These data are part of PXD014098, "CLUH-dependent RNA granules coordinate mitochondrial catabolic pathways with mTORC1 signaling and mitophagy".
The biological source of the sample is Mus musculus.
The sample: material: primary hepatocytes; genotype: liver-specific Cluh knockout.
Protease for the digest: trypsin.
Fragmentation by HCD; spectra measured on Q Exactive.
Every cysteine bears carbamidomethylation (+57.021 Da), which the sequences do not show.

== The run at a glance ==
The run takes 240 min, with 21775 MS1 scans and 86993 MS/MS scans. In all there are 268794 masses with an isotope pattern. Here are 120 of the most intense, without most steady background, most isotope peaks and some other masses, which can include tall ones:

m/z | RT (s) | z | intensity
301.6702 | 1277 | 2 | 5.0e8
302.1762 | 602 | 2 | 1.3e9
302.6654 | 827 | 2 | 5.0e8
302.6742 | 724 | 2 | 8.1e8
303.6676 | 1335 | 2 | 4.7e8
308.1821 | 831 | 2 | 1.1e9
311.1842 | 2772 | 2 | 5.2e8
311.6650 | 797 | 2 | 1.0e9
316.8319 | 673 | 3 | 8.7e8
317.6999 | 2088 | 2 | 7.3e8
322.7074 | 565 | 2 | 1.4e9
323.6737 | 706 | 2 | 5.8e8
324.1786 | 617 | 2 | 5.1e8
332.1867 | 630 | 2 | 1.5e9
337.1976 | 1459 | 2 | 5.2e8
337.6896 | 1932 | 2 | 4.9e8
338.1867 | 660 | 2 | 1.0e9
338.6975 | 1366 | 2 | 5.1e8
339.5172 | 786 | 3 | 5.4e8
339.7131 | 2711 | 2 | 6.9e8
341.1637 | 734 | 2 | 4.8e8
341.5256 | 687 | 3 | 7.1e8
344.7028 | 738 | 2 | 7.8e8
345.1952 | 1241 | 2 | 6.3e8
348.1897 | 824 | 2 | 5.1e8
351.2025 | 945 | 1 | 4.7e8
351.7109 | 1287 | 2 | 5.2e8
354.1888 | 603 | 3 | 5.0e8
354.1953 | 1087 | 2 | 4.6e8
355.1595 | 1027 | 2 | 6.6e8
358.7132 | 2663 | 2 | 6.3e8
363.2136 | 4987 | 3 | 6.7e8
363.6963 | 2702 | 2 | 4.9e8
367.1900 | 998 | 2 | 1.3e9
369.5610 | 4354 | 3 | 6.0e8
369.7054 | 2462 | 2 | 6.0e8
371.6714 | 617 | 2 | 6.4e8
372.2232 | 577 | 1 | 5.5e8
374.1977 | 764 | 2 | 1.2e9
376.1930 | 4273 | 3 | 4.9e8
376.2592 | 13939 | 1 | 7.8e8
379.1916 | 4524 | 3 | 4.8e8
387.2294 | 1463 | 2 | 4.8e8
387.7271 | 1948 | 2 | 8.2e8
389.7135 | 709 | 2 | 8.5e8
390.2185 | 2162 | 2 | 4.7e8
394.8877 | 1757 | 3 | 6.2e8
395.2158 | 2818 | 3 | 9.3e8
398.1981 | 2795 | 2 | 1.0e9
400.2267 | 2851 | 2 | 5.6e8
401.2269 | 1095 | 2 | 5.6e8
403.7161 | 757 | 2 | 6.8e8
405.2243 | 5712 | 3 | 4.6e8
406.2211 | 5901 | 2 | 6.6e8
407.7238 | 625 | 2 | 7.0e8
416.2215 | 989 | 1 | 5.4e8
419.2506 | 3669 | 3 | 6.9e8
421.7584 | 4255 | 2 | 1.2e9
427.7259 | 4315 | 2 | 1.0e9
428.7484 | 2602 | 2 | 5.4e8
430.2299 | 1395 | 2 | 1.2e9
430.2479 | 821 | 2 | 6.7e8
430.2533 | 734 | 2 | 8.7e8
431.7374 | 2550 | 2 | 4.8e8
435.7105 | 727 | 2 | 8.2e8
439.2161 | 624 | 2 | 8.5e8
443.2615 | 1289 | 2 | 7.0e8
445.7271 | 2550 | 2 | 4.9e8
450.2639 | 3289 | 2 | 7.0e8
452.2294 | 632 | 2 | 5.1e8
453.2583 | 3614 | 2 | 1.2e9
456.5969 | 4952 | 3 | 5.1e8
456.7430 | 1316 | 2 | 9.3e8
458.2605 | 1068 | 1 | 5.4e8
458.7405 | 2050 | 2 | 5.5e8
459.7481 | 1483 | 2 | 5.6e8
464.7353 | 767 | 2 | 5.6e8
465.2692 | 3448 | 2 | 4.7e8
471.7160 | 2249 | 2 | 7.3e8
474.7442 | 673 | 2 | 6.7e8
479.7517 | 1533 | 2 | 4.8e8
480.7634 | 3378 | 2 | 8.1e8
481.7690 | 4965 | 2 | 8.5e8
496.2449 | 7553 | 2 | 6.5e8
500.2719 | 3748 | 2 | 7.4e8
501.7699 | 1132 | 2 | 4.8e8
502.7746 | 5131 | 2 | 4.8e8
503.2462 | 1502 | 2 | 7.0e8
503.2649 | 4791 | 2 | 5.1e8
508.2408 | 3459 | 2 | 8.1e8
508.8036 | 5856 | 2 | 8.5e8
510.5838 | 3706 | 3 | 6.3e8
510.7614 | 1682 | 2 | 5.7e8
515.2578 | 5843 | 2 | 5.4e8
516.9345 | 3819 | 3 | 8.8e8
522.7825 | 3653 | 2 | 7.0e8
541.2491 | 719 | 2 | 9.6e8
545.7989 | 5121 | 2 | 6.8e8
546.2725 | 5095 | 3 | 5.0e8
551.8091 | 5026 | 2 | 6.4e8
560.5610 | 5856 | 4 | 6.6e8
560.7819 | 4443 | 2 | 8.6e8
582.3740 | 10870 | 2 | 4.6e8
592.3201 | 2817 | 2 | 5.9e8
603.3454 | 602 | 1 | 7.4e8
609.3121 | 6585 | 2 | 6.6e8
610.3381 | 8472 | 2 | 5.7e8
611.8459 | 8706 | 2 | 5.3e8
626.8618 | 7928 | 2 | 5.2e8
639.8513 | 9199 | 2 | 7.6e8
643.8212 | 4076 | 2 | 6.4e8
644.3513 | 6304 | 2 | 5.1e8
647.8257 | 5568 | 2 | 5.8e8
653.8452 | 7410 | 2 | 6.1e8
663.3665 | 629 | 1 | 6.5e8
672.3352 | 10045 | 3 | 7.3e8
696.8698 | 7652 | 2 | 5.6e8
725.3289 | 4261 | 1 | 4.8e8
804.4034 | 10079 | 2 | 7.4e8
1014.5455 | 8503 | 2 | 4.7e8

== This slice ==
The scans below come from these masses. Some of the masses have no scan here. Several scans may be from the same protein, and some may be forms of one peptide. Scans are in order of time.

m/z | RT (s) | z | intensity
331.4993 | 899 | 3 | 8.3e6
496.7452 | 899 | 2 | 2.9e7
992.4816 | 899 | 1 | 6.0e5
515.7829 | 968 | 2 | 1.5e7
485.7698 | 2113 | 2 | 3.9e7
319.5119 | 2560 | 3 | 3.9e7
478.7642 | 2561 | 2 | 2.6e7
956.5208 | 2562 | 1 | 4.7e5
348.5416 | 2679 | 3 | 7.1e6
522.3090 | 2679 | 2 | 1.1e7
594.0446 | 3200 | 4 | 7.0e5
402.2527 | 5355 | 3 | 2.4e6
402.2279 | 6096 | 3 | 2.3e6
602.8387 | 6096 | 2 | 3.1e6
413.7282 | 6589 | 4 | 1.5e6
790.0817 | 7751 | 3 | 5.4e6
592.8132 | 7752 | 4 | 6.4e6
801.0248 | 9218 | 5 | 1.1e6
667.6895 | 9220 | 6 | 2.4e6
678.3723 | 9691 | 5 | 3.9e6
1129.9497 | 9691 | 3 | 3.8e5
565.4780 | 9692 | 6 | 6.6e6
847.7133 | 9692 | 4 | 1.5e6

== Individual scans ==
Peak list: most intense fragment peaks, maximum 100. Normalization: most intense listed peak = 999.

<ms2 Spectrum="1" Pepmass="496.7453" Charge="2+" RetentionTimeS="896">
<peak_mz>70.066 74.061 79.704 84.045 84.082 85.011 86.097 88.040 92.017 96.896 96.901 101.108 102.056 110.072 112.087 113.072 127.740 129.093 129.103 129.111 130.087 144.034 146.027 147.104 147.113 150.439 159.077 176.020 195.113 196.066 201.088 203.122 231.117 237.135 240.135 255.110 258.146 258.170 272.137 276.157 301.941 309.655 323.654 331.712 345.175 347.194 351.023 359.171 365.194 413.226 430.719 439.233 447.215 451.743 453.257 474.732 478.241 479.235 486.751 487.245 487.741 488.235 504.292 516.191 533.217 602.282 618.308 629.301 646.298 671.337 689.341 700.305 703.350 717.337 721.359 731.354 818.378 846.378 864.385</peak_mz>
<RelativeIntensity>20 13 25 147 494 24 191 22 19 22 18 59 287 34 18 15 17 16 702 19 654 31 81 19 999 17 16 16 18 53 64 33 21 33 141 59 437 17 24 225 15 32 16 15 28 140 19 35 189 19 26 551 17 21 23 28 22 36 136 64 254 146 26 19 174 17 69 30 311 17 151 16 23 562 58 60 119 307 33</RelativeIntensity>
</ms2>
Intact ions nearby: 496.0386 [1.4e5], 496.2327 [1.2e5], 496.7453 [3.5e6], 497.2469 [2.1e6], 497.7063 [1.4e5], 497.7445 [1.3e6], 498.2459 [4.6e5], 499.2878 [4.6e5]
Assignments:
147.113,y1 +K
276.157,y2 +E
347.194,y3 +A
721.359,y6 +CTL
439.233,y7²⁺ +R
272.137,b2 +DR
533.217,b4 +CT
646.298,b5 +L
323.654,b5²⁺
717.337,b6 +A
359.171,b6²⁺
846.378,b7 +E
129.103,y1-H2O
130.087,y1-NH3
258.146,y2-H2O
703.350,y6-H2O
430.719,y7-NH3²⁺
255.110,b2-NH3
516.191,b4-NH3
700.305,b6-NH3
88.040,a1
618.308,a5
689.341,a6
487.741,precursor-H2O²⁺
488.235,precursor-NH3²⁺
201.088,int. AE
74.061,immonium T
84.045,immonium E-H2O
84.082,immonium K-NH3
86.097,immonium L/I
101.108,immonium K
102.056,immonium E
112.087,immonium R-NH3
Top hit: DRCTLAEK
Assignment confidence: firm

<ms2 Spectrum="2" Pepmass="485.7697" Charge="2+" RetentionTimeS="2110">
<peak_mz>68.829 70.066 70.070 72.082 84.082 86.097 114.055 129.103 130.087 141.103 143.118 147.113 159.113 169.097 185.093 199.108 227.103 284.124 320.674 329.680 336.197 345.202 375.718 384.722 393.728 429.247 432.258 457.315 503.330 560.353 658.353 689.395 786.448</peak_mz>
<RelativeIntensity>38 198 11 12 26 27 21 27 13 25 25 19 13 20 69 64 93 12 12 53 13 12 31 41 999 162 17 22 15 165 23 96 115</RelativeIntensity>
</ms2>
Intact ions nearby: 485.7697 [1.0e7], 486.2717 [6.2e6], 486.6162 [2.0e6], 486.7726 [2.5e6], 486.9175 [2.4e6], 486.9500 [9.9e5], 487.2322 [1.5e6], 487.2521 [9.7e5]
Assignments:
147.113,y1 +K
503.330,y4 +SLR
560.353,y5 +G
689.395,y6 +E
345.202,y6²⁺
786.448,y7 +P
393.728,y7²⁺
429.247,y8²⁺ +A
114.055,b1 +[Acetyl]-A
185.093,b2 +A
129.103,y1-H2O
130.087,y1-NH3
336.197,y6-H2O²⁺
384.722,y7-H2O²⁺
141.103,int. AP-CO
169.097,int. AP
199.108,int. PE-CO
227.103,int. PE
284.124,int. PEG
70.066,immonium P
84.082,immonium K-NH3
86.097,immonium L/I
Top hit: [Acetyl]-AAPEGSLRK
Assignment confidence: firm

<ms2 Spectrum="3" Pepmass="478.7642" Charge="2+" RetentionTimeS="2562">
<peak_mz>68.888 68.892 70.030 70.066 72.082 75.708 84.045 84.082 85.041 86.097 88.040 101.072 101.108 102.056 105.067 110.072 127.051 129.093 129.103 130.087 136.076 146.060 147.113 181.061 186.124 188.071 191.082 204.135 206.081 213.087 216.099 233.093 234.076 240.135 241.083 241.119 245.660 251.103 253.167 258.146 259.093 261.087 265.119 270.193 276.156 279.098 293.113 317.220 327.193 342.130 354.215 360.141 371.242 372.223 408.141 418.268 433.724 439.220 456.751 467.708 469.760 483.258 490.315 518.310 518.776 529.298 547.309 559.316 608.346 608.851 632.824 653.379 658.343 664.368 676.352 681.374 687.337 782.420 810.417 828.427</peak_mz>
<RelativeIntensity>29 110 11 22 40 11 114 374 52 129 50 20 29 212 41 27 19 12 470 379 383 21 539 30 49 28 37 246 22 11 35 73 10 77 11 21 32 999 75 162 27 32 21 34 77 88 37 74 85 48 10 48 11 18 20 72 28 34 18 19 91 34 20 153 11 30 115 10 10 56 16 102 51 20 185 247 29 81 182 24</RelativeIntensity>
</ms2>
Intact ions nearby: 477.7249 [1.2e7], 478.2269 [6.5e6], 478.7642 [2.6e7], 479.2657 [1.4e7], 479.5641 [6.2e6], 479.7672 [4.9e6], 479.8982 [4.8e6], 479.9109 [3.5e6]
Assignments:
147.113,y1 +K
276.156,y2 +E
439.220,y3 +Y
687.337,y5 +TF
270.193,b2 +LR
371.242,b3 +T
518.310,b4 +F
681.374,b5 +Y
810.417,b6 +E
129.103,y1-H2O
130.087,y1-NH3
258.146,y2-H2O
253.167,b2-NH3
354.215,b3-NH3
490.315,a4
653.379,a5
782.420,a6
469.760,precursor-H2O²⁺
84.045,immonium E-H2O
84.082,immonium K-NH3
86.097,immonium L/I
101.108,immonium K
102.056,immonium E
136.076,immonium Y
Top hit: LRTFYEK
Assignment confidence: firm
Apparently also in the isolation window: DYEETIGK, charge 2, m/z 477.72; its peaks: y2 204.135, b2 279.098, y3 317.220, b3 408.141, y4 418.268, y5 547.309, y6 676.352

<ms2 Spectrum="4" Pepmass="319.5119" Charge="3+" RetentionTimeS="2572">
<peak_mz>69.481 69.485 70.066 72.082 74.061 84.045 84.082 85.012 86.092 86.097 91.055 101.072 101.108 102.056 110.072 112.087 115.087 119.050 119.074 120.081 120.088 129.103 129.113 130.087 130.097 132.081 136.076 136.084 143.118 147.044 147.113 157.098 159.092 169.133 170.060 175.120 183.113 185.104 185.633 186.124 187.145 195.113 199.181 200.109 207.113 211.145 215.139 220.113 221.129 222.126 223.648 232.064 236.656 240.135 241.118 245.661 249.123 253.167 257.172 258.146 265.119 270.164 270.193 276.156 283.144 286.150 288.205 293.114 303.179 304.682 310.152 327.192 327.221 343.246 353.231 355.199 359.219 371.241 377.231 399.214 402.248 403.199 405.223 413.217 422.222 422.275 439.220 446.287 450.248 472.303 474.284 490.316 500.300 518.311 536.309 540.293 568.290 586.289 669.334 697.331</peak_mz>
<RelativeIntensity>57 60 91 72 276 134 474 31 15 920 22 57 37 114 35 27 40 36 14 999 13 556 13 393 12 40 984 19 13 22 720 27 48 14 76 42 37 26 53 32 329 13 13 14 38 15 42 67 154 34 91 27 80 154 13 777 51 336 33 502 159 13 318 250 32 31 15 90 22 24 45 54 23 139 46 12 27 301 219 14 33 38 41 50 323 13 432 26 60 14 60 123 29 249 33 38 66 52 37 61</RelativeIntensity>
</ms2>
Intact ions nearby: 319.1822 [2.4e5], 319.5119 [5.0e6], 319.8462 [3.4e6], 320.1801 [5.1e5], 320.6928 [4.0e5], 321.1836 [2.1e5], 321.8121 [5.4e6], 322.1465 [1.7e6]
Same neutral mass as scan 3, at another charge and at about the same time. The peaks in common include that scan's b2, b3, b4, y1, y2 and y3.
Assignments:
147.113,y1 +K
74.061,y1²⁺
276.156,y2 +E
439.220,y3 +Y
220.113,y3²⁺
586.289,y4 +F
422.222,y6²⁺ +RT
270.193,b2 +LR
371.241,b3 +T
186.124,b3²⁺
518.311,b4 +F
129.103,y1-H2O
130.087,y1-NH3
258.146,y2-H2O
413.217,y6-H2O²⁺
253.167,b2-NH3
353.231,b3-H2O
500.300,b4-H2O
343.246,a3
490.316,a4
221.129,int. TF-CO
249.123,int. TF
265.119,int. YE-CO
293.114,int. YE
405.223,int. RTF
568.290,int. RTFY
84.045,immonium E-H2O
84.082,immonium K-NH3
86.097,immonium L/I
101.108,immonium K
102.056,immonium E
112.087,immonium R-NH3
120.081,immonium F
129.113,immonium R
136.076,immonium Y
Top hit: LRTFYEK
Assignment confidence: firm

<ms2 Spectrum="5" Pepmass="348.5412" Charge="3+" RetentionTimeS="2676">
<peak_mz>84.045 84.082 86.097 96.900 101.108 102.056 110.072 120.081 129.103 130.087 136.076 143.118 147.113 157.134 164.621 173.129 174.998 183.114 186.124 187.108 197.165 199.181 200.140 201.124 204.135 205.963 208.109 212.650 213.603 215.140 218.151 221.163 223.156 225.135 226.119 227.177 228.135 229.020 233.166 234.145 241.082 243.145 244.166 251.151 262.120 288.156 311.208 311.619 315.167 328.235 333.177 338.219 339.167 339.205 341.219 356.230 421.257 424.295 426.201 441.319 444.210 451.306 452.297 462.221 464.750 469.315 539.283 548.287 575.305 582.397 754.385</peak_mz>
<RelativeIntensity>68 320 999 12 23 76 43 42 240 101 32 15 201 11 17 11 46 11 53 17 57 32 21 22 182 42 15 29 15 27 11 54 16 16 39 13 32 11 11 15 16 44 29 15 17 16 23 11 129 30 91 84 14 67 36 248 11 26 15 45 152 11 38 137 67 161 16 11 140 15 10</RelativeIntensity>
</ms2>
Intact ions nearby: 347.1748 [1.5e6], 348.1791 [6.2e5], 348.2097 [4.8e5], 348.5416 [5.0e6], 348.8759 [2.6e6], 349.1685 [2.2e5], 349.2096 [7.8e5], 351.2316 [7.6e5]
Assignments:
147.113,y1 +K
204.135,y2 +G
333.177,y3 +E
462.221,y4 +E
575.305,y5 +L
288.156,y5²⁺
243.145,b2 +KN
356.230,b3 +I
469.315,b4 +I
582.397,b5 +L
129.103,y1-H2O
130.087,y1-NH3
186.124,y2-H2O
187.108,y2-NH3
315.167,y3-H2O
444.210,y4-H2O
225.135,b2-H2O
226.119,b2-NH3
338.219,b3-H2O
339.205,b3-NH3
451.306,b4-H2O
101.108,a1
328.235,a3
441.319,a4
199.181,int. II-CO
200.140,int. NI-CO
227.177,int. II
228.135,int. NI
341.219,int. NII
84.045,immonium E-H2O
84.082,immonium K-NH3
86.097,immonium L/I
102.056,immonium E
Top hit: KNIILEEGK
Assignment confidence: firm

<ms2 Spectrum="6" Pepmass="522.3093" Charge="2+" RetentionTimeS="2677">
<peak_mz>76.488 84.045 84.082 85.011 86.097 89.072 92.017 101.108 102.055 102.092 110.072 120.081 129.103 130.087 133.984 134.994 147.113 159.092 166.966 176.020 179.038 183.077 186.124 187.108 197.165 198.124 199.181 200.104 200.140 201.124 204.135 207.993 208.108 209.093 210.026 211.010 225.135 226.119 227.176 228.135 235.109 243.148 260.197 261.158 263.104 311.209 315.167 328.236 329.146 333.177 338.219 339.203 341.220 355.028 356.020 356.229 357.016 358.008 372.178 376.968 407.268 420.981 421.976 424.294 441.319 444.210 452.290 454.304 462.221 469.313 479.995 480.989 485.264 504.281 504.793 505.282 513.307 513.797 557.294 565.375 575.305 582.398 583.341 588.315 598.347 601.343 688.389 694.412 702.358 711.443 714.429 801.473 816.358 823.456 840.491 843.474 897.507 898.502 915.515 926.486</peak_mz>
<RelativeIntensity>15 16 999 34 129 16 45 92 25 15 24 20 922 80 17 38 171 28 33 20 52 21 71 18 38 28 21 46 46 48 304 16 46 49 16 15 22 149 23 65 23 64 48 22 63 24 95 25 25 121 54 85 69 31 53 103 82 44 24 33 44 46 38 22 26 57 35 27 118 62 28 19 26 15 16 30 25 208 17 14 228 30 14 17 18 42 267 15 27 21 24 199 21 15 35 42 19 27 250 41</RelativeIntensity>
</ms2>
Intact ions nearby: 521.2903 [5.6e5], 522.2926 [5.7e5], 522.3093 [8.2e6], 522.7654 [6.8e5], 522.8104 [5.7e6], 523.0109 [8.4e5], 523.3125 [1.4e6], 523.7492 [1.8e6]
Same neutral mass as scan 5, at another charge and at about the same time. Recurring here: that scan's b3, b4, b5, y1, y2, y3, y4 and y5.
Assignments:
147.113,y1 +K
204.135,y2 +G
333.177,y3 +E
462.221,y4 +E
575.305,y5 +L
688.389,y6 +I
801.473,y7 +I
915.515,y8 +N
243.148,b2 +KN
356.229,b3 +I
469.313,b4 +I
582.398,b5 +L
711.443,b6 +E
840.491,b7 +E
897.507,b8 +G
129.103,y1-H2O
130.087,y1-NH3
186.124,y2-H2O
187.108,y2-NH3
315.167,y3-H2O
444.210,y4-H2O
557.294,y5-H2O
225.135,b2-H2O
226.119,b2-NH3
338.219,b3-H2O
339.203,b3-NH3
452.290,b4-NH3
565.375,b5-NH3
694.412,b6-NH3
823.456,b7-NH3
101.108,a1
328.236,a3
441.319,a4
513.307,precursor-H2O²⁺
513.797,precursor-NH3²⁺
199.181,int. II-CO
200.140,int. NI-CO
227.176,int. II
228.135,int. NI
341.220,int. NII
372.178,int. LEE
454.304,int. NIIL
485.264,int. ILEE
84.045,immonium E-H2O
84.082,immonium K-NH3
86.097,immonium L/I
102.055,immonium E
Top hit: KNIILEEGK
Assignment confidence: firm

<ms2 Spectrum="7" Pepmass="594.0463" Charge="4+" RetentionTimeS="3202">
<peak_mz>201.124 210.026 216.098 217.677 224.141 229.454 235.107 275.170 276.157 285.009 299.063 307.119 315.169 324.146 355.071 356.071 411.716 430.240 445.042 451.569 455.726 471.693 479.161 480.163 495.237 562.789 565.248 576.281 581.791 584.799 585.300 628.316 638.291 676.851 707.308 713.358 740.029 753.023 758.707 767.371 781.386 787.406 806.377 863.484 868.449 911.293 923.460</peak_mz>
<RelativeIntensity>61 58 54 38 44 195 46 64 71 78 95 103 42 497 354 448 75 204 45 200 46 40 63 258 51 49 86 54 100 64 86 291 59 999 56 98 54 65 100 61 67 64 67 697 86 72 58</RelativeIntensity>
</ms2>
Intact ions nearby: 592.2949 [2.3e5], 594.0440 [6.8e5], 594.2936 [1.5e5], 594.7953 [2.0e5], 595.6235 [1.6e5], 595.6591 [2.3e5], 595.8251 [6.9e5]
Assignments:
430.240,y4
713.358,y7 +PAD
584.799,y11²⁺
628.316,y12²⁺ +S
676.851,y13²⁺ +P
451.569,y13³⁺
868.449,y17²⁺
758.707,y23³⁺
638.291,b7
806.377,b9 +PA
585.300,y11²⁺ isotope
Top hit: VGGAEHSPASQPSLARDPADSPAR
Assignment confidence: good

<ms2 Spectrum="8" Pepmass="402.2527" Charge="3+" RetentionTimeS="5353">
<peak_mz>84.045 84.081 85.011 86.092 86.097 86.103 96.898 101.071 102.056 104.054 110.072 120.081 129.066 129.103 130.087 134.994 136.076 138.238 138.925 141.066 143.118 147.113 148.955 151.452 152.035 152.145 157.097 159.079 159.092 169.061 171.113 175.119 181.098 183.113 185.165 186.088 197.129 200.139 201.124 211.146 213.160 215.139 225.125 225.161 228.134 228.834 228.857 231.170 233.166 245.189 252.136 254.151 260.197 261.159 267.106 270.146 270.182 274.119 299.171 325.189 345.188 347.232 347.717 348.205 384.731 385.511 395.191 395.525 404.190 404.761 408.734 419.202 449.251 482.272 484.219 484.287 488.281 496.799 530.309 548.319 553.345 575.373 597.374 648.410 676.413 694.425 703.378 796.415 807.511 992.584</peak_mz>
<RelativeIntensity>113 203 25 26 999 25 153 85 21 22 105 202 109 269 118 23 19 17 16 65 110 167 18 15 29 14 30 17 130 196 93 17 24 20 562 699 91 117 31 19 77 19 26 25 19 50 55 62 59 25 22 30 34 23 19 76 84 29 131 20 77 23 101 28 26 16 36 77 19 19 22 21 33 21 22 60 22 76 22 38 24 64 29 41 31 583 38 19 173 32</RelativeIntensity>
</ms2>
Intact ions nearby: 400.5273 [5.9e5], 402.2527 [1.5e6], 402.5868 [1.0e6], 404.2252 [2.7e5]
Assignments:
147.113,y1 +K
347.232,y3 +TV
484.287,y4 +H
597.374,y5 +L
694.425,y6 +P
347.717,y6²⁺
807.511,y7 +L
992.584,y9 +GQ
496.799,y9²⁺
553.345,y10²⁺ +I
213.160,b2 +VI
270.182,b3 +G
129.103,y1-H2O
130.087,y1-NH3
676.413,y6-H2O
488.281,y9-NH3²⁺
185.165,a2
143.118,int. IG-CO
171.113,int. IG
183.113,int. TV-H2O
186.088,int. GQ
201.124,int. TV
211.146,int. LP
299.171,int. IGQ
348.205,int. PLH
449.251,int. PLHT
548.319,int. PLHTV
84.045,immonium Q-NH3
84.081,immonium K-NH3
86.097,immonium L/I
101.071,immonium Q
110.072,immonium H
Top hit: VIGQLPLHTVK
Assignment confidence: firm

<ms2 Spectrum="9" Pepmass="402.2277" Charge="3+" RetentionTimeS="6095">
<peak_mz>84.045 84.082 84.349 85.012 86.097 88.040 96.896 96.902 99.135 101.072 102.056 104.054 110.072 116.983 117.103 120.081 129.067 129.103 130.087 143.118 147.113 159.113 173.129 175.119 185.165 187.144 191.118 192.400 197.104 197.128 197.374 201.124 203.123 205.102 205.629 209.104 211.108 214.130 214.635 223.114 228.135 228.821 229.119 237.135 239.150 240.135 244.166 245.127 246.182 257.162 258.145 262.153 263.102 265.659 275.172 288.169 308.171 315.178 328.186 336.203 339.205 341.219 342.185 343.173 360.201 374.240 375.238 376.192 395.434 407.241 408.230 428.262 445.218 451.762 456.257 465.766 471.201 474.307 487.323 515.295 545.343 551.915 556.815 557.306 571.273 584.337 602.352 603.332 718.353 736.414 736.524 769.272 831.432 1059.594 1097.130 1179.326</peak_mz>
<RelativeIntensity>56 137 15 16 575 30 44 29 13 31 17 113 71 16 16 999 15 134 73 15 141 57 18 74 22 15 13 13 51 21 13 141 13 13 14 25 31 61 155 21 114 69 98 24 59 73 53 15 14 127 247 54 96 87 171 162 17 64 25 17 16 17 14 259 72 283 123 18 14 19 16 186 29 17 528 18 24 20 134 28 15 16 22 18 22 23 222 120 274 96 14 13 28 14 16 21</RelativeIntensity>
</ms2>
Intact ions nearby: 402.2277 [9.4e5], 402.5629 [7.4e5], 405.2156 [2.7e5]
Assignments:
147.113,y1 +K
275.172,y2 +Q
374.240,y3 +V
487.323,y4 +L
244.166,y4²⁺
602.352,y5 +D
214.130,b2 +GR
343.173,b3 +E
456.257,b4 +I
603.332,b5 +F
718.353,b6 +D
831.432,b7 +L
129.103,y1-H2O
130.087,y1-NH3
257.162,y2-H2O
258.145,y2-NH3
584.337,y5-H2O
197.104,b2-NH3
315.178,a3
428.262,a4
201.124,int. DL-CO
228.135,int. VQ
229.119,int. DL
263.102,int. FD
328.186,int. DLV
341.219,int. LVQ
84.045,immonium E-H2O
84.082,immonium K-NH3
86.097,immonium L/I
88.040,immonium D
101.072,immonium Q
102.056,immonium E
120.081,immonium F
Top hit: GREIFDLVQK
Assignment confidence: firm

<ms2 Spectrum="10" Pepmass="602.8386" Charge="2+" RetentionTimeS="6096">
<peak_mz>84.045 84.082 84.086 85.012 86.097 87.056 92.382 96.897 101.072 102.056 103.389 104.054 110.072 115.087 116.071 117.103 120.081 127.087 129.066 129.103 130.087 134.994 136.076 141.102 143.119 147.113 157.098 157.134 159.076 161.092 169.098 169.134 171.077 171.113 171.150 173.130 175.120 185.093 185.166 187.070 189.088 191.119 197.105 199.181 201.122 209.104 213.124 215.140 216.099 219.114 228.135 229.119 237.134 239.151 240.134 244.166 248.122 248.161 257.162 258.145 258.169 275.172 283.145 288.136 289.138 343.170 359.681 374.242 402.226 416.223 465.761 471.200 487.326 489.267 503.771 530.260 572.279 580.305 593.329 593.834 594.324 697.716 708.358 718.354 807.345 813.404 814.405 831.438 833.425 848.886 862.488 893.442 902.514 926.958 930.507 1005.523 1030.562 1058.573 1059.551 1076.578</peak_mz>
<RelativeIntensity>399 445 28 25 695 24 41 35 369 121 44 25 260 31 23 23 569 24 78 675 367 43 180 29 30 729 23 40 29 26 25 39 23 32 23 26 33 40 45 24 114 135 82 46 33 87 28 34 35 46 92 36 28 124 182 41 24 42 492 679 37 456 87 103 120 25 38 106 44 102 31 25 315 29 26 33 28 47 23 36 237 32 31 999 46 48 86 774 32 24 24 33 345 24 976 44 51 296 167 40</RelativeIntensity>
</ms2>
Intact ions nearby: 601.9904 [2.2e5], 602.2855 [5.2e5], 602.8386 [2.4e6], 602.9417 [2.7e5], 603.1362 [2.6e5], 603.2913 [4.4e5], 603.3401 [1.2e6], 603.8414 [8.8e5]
The same neutral mass as scan 9, in a different charge state and at about the same time. The peaks in common include that scan's b3, b6, b7, y1, y2, y3 and y4.
Assignments:
147.113,y1 +K
275.172,y2 +Q
374.242,y3 +V
487.326,y4 +L
343.170,b3 +GRE
718.354,b6 +IFD
359.681,b6²⁺
831.438,b7 +L
416.223,b7²⁺
930.507,b8 +V
465.761,b8²⁺
1058.573,b9 +Q
129.103,y1-H2O
130.087,y1-NH3
257.162,y2-H2O
258.145,y2-NH3
197.105,b2-NH3
814.405,b7-NH3
902.514,a8
593.834,precursor-H2O²⁺
594.324,precursor-NH3²⁺
201.122,int. DL-CO
228.135,int. VQ
229.119,int. DL
84.045,immonium E-H2O
84.082,immonium K-NH3
86.097,immonium L/I
101.072,immonium Q
102.056,immonium E
120.081,immonium F
Top hit: GREIFDLVQK
Assignment confidence: firm

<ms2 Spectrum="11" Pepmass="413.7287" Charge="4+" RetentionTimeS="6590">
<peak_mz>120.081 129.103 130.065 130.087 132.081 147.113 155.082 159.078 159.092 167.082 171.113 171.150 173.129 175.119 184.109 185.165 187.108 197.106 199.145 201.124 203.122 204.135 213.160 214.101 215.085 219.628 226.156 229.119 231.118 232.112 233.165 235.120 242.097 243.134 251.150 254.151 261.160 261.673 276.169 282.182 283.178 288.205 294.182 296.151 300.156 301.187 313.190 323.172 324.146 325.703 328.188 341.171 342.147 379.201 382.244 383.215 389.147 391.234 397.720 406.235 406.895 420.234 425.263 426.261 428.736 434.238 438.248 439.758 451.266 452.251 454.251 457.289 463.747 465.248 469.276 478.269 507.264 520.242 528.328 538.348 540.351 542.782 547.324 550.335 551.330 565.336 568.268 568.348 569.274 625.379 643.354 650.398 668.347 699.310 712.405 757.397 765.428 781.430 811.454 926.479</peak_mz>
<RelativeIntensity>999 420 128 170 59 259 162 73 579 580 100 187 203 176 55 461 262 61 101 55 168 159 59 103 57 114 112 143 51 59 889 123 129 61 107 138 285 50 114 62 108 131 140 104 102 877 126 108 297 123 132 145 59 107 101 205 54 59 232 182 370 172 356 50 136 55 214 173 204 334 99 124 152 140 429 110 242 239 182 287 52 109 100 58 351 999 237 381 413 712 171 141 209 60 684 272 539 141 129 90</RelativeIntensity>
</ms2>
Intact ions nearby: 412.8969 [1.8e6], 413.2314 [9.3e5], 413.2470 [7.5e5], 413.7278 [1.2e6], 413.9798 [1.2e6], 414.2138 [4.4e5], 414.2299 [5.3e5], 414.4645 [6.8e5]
Assignments:
175.119,y1 +R
288.205,y2 +L
425.263,y3 +H
538.348,y4 +I
625.379,y5 +S
313.190,y5²⁺
811.454,y6 +W
406.235,y6²⁺
926.479,y7 +D
463.747,y7²⁺
507.264,y8²⁺ +S
542.782,y9²⁺ +A
226.156,b2 +KP
283.178,b3 +G
382.244,b4 +V
469.276,b5 +S
568.348,b6 +V
261.160,y4-NH3²⁺
397.720,y6-NH3²⁺
451.266,b5-H2O
452.251,b5-NH3
550.335,b6-H2O
540.351,a6
254.151,int. PGV
389.147,int. SDW
159.092,immonium W
Top hit: KPGVSVASDWSIHLR
Assignment confidence: firm
Apparently also in the isolation window: QMVIDVLHPGK, charge 3, m/z 412.90; its peaks: y1 147.113, y2 204.135, y3 301.187, y4 438.248, y5 551.330, y6 650.398, y7 765.428

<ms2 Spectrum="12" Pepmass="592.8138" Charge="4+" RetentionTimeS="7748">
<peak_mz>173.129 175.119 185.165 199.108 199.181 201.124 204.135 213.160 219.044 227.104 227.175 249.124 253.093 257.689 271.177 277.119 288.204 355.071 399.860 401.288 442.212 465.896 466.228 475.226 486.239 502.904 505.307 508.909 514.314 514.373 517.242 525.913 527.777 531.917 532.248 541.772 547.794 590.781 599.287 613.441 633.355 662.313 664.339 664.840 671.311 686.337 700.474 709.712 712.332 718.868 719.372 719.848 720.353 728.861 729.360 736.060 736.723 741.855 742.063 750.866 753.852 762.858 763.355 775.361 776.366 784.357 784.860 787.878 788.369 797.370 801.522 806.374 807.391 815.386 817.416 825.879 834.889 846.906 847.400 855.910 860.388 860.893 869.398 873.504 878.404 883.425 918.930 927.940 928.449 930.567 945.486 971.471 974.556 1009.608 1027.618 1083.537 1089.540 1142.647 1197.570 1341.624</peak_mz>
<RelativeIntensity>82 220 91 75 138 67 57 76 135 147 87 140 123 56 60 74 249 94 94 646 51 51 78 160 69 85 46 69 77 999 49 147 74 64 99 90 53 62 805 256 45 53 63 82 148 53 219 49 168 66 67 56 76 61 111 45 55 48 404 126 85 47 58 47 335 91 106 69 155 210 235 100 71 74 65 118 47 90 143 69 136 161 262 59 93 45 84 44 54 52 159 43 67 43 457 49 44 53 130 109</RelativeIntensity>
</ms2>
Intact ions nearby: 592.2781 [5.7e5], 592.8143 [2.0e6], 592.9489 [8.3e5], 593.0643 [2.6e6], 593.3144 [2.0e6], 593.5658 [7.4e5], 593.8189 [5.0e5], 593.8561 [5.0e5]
Assignments:
175.119,y1 +R
288.204,y2 +L
401.288,y3 +I
514.373,y4 +L
257.689,y4²⁺
613.441,y5 +V
700.474,y6 +S
801.522,y7 +T
930.567,y8 +E
1027.618,y9 +P
514.314,y9²⁺
1142.647,y10 +D
709.712,y18³⁺
742.063,y19³⁺ +P
1089.540,b10
1341.624,b12 +HD
671.311,b12²⁺
719.848,b13²⁺ +P
784.357,b14²⁺ +E
834.889,b15²⁺ +T
878.404,b16²⁺ +S
927.940,b17²⁺ +V
271.177,y2-NH3
1009.608,y9-H2O
505.307,y9-H2O²⁺
662.313,b12-H2O²⁺
775.361,b14-H2O²⁺
825.879,b15-H2O²⁺
869.398,b16-H2O²⁺
918.930,b17-H2O²⁺
173.129,int. LS-CO
185.165,int. VL-CO
199.108,int. PE-CO
199.181,int. LI-CO
201.124,int. LS
213.160,int. VL
227.104,int. PE
227.175,int. LI
253.093,int. HD
720.353,b13²⁺ isotope
784.860,b14²⁺ isotope
928.449,b17²⁺ isotope
Top hit: GSPESRLSFQHDPETSVLILR
Assignment confidence: firm

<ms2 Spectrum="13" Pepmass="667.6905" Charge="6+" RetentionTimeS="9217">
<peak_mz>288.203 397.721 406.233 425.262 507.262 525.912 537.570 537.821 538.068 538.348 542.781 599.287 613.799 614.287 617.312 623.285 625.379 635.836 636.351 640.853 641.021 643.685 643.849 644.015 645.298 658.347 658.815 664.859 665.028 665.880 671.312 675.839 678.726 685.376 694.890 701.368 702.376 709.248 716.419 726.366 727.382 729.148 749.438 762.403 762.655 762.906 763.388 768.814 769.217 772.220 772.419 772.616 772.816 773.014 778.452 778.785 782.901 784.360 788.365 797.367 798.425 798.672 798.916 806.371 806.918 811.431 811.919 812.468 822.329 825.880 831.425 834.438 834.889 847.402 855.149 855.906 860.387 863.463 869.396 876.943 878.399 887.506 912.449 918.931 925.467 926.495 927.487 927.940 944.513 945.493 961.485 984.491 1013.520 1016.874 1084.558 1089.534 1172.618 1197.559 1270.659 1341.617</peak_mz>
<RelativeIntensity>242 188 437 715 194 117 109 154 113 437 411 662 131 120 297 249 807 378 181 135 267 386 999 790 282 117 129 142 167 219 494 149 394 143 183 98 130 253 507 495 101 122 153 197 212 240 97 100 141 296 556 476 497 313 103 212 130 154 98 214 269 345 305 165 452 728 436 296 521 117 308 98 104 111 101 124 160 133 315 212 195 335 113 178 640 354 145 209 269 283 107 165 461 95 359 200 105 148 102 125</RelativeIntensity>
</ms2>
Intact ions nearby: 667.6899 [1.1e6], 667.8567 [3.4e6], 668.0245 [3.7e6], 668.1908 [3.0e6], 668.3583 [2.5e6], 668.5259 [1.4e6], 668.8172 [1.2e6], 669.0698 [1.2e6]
Compared with scan 12, this peptide measures about 1632.87 Da heavier. Shared peaks include scan 12's b10, b12, b12²⁺, b14²⁺, b15²⁺, b16²⁺, b17²⁺ and y2.
Assignments:
288.203,y2 +LR
425.262,y3 +H
538.348,y4 +I
625.379,y5 +S
406.233,y6²⁺ +W
926.495,y7 +D
1013.520,y8 +S
507.262,y8²⁺
1084.558,y9 +A
542.781,y9²⁺
1270.659,y11 +SV
635.836,y11²⁺
685.376,y12²⁺ +V
762.403,y14²⁺ +PG
641.021,y17³⁺ +LRK
678.726,y18³⁺ +I
716.419,y19³⁺ +L
749.438,y20³⁺ +V
778.452,y21³⁺ +S
855.149,y23³⁺ +ET
887.506,y24³⁺ +P
643.685,y34⁶⁺
614.287,b6
727.382,b7 +L
961.485,b9 +SF
1089.534,b10 +Q
613.799,b11²⁺ +H
1341.617,b12 +D
671.312,b12²⁺
784.360,b14²⁺ +PE
834.889,b15²⁺ +T
878.399,b16²⁺ +S
927.940,b17²⁺ +V
984.491,b18²⁺ +L
397.721,y6-NH3²⁺
797.367,b8-NH3
825.880,b15-H2O²⁺
869.396,b16-H2O²⁺
918.931,b17-H2O²⁺
664.859,precursor-NH3⁶⁺
643.849,y34⁶⁺ isotope
644.015,y34⁶⁺ 2nd isotope
665.028,precursor-NH3⁶⁺ isotope
762.906,y14²⁺ isotope
778.785,y21³⁺ isotope
Top hit: GSPESRLSFQHDPETSVLILRKPGVSVASDWSIHLR
Assignment confidence: firm

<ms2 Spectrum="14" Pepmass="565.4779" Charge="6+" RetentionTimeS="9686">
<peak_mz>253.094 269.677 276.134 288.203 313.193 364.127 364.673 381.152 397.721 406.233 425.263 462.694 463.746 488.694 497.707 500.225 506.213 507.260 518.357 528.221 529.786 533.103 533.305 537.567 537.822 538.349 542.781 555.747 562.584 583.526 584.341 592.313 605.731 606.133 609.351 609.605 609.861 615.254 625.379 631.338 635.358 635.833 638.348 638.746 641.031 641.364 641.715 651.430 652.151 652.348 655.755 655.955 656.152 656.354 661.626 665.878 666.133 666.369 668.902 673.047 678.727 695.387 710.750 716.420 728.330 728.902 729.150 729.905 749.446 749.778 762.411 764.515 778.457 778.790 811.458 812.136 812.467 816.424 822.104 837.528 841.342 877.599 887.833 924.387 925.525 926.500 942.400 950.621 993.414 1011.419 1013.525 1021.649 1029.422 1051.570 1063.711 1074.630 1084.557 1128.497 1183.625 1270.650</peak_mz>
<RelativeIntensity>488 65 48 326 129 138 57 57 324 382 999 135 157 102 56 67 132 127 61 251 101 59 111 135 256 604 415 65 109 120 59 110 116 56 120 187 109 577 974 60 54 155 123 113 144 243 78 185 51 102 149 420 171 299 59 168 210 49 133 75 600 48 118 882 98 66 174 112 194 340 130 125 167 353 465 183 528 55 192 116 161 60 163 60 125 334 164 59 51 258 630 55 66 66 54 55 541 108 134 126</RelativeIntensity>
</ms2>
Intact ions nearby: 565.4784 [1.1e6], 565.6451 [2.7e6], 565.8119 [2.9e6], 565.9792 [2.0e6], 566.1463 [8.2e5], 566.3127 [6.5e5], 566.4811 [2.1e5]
Against scan 13, the neutral mass is about 613.28 Da lighter. The peaks in common include that scan's y11, y11²⁺, y14²⁺, y17³⁺, y18³⁺, y19³⁺, y20³⁺ and y21³⁺. Moved by the same mass, divided by the ion's charge: scan 13's b12 to 728.330 (b6 here), b12²⁺ to 364.673 (b6²⁺ here).
Assignments:
288.203,y2 +LR
425.263,y3 +H
538.349,y4 +I
269.677,y4²⁺
625.379,y5 +S
313.193,y5²⁺
811.458,y6 +W
406.233,y6²⁺
463.746,y7²⁺ +D
1013.525,y8 +S
507.260,y8²⁺
1084.557,y9 +A
542.781,y9²⁺
1183.625,y10 +V
592.313,y10²⁺
1270.650,y11 +S
635.833,y11²⁺
762.411,y14²⁺ +PGV
641.031,y17³⁺ +LRK
678.727,y18³⁺ +I
716.420,y19³⁺ +L
749.446,y20³⁺ +V
778.457,y21³⁺ +S
812.136,y22³⁺ +T
728.330,b6
364.673,b6²⁺
397.721,y6-NH3²⁺
253.094,int. HD
276.134,int. FQ
381.152,int. QHD
500.225,int. SFQH
528.221,int. FQHD
641.364,y17³⁺ isotope
749.778,y20³⁺ isotope
778.790,y21³⁺ isotope
Top hit: LSFQHDPETSVLILRKPGVSVASDWSIHLR
Assignment confidence: firm

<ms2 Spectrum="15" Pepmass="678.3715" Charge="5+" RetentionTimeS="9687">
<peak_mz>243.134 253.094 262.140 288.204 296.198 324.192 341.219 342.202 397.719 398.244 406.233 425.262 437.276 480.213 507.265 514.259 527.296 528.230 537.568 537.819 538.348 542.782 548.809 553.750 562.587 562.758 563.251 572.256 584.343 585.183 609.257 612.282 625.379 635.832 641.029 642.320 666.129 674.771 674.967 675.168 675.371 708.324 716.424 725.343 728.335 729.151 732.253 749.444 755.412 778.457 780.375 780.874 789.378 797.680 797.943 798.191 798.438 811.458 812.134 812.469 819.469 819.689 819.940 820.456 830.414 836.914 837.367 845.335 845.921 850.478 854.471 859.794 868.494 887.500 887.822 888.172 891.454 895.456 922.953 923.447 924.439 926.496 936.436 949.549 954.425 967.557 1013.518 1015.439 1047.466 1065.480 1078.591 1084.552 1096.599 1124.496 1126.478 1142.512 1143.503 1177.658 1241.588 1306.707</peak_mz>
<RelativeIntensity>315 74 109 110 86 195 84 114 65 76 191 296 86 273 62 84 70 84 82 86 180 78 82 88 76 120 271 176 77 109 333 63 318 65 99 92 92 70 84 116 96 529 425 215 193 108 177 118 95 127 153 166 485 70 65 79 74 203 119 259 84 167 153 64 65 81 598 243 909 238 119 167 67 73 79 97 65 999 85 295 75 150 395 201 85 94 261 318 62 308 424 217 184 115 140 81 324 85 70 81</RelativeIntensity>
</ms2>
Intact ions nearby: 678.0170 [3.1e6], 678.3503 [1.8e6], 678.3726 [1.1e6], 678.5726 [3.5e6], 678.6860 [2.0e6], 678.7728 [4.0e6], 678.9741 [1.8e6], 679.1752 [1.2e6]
The same neutral mass as scan 14, in a different charge state and at about the same time. Recurring here: scan 14's y9, y9²⁺, y11²⁺, y17³⁺, y19³⁺, y20³⁺, y21³⁺ and y22³⁺.
Assignments:
288.204,y2 +LR
425.262,y3 +H
538.348,y4 +I
625.379,y5 +S
811.458,y6 +W
406.233,y6²⁺
926.496,y7 +D
1013.518,y8 +S
507.265,y8²⁺
1084.552,y9 +A
542.782,y9²⁺
635.832,y11²⁺ +SV
641.029,y17³⁺
716.424,y19³⁺ +LI
749.444,y20³⁺ +V
778.457,y21³⁺ +S
812.134,y22³⁺ +T
887.500,y24³⁺ +PE
728.335,b6
954.425,b8 +PE
1142.512,b10 +TS
1241.588,b11 +V
859.794,b24³⁺
397.719,y6-NH3²⁺
1124.496,b10-H2O
562.758,b10-H2O²⁺
563.251,b10-NH3²⁺
612.282,b11-H2O²⁺
674.771,precursor-H2O⁵⁺
674.967,precursor-NH3⁵⁺
675.168,precursor-NH3⁵⁺ isotope
675.371,precursor-NH3⁵⁺ 2nd isotope
812.469,y22³⁺ isotope
Top hit: LSFQHDPETSVLILRKPGVSVASDWSIHLR
Assignment confidence: firm
Apparently also in the isolation window: ELVLQREVEVEVESMDK, charge 3, m/z 678.02; its peaks: b2 243.134, y2 262.140, b3 342.202, y4 480.213, y5 609.257, y6 708.324, y7 837.367, b7 868.494, y8 936.436, b8 967.557, y9 1065.480, b9 1096.599

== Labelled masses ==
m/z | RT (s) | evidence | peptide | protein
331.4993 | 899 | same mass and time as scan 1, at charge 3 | DRCTLAEK | Cfl1
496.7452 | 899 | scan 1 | DRCTLAEK | Cfl1
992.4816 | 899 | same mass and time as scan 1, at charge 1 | DRCTLAEK | Cfl1
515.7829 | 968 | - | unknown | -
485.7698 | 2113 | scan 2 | [Acetyl]-AAPEGSLRK | Lmf1
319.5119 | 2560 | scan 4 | LRTFYEK | Rps6
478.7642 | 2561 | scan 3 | LRTFYEK | Rps6
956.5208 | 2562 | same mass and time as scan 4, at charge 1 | LRTFYEK | Rps6
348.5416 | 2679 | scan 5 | KNIILEEGK | Cfl1
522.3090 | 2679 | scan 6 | KNIILEEGK | Cfl1
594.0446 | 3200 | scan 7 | VGGAEHSPASQPSLARDPADSPAR | Lmf1
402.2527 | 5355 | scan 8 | VIGQLPLHTVK | Rnf149
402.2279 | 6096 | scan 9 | GREIFDLVQK | Rnf149
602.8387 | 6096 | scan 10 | GREIFDLVQK | Rnf149
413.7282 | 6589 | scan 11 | KPGVSVASDWSIHLR | Ganab
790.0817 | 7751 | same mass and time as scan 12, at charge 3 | GSPESRLSFQHDPETSVLILR | Ganab
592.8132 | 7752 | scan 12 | GSPESRLSFQHDPETSVLILR | Ganab
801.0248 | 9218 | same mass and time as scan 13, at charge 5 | GSPESRLSFQHDPETSVLILRKPGVSVASDWSIHLR | Ganab
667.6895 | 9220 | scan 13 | GSPESRLSFQHDPETSVLILRKPGVSVASDWSIHLR | Ganab
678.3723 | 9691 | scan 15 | LSFQHDPETSVLILRKPGVSVASDWSIHLR | Ganab
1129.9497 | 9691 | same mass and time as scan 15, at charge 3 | LSFQHDPETSVLILRKPGVSVASDWSIHLR | Ganab
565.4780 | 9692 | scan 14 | LSFQHDPETSVLILRKPGVSVASDWSIHLR | Ganab
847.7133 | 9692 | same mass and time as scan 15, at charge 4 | LSFQHDPETSVLILRKPGVSVASDWSIHLR | Ganab

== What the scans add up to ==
- Scans 1, 5 and 6: 2 peptides of Cofilin-1 (Cfl1, P18760). These scans cover residues 45-53 and 145-152 of its 166 residues.
- Scans 2 and 7: 2 peptides of Lipase maturation factor 1 (Lmf1, Q3U3R4). These scans cover residues 9-17 and 20-43 of its 574 residues.
- Scans 8, 9 and 10: 2 peptides of E3 ubiquitin-protein ligase RNF149 (Rnf149, Q3U2C5). These scans cover residues 164-173 and 242-252 of its 394 residues.
- Scans 11, 12, 13, 14 and 15: 4 peptides of Neutral alpha-glucosidase AB (Ganab, Q8BHN3). These scans cover residues 909-944 of its 944 residues.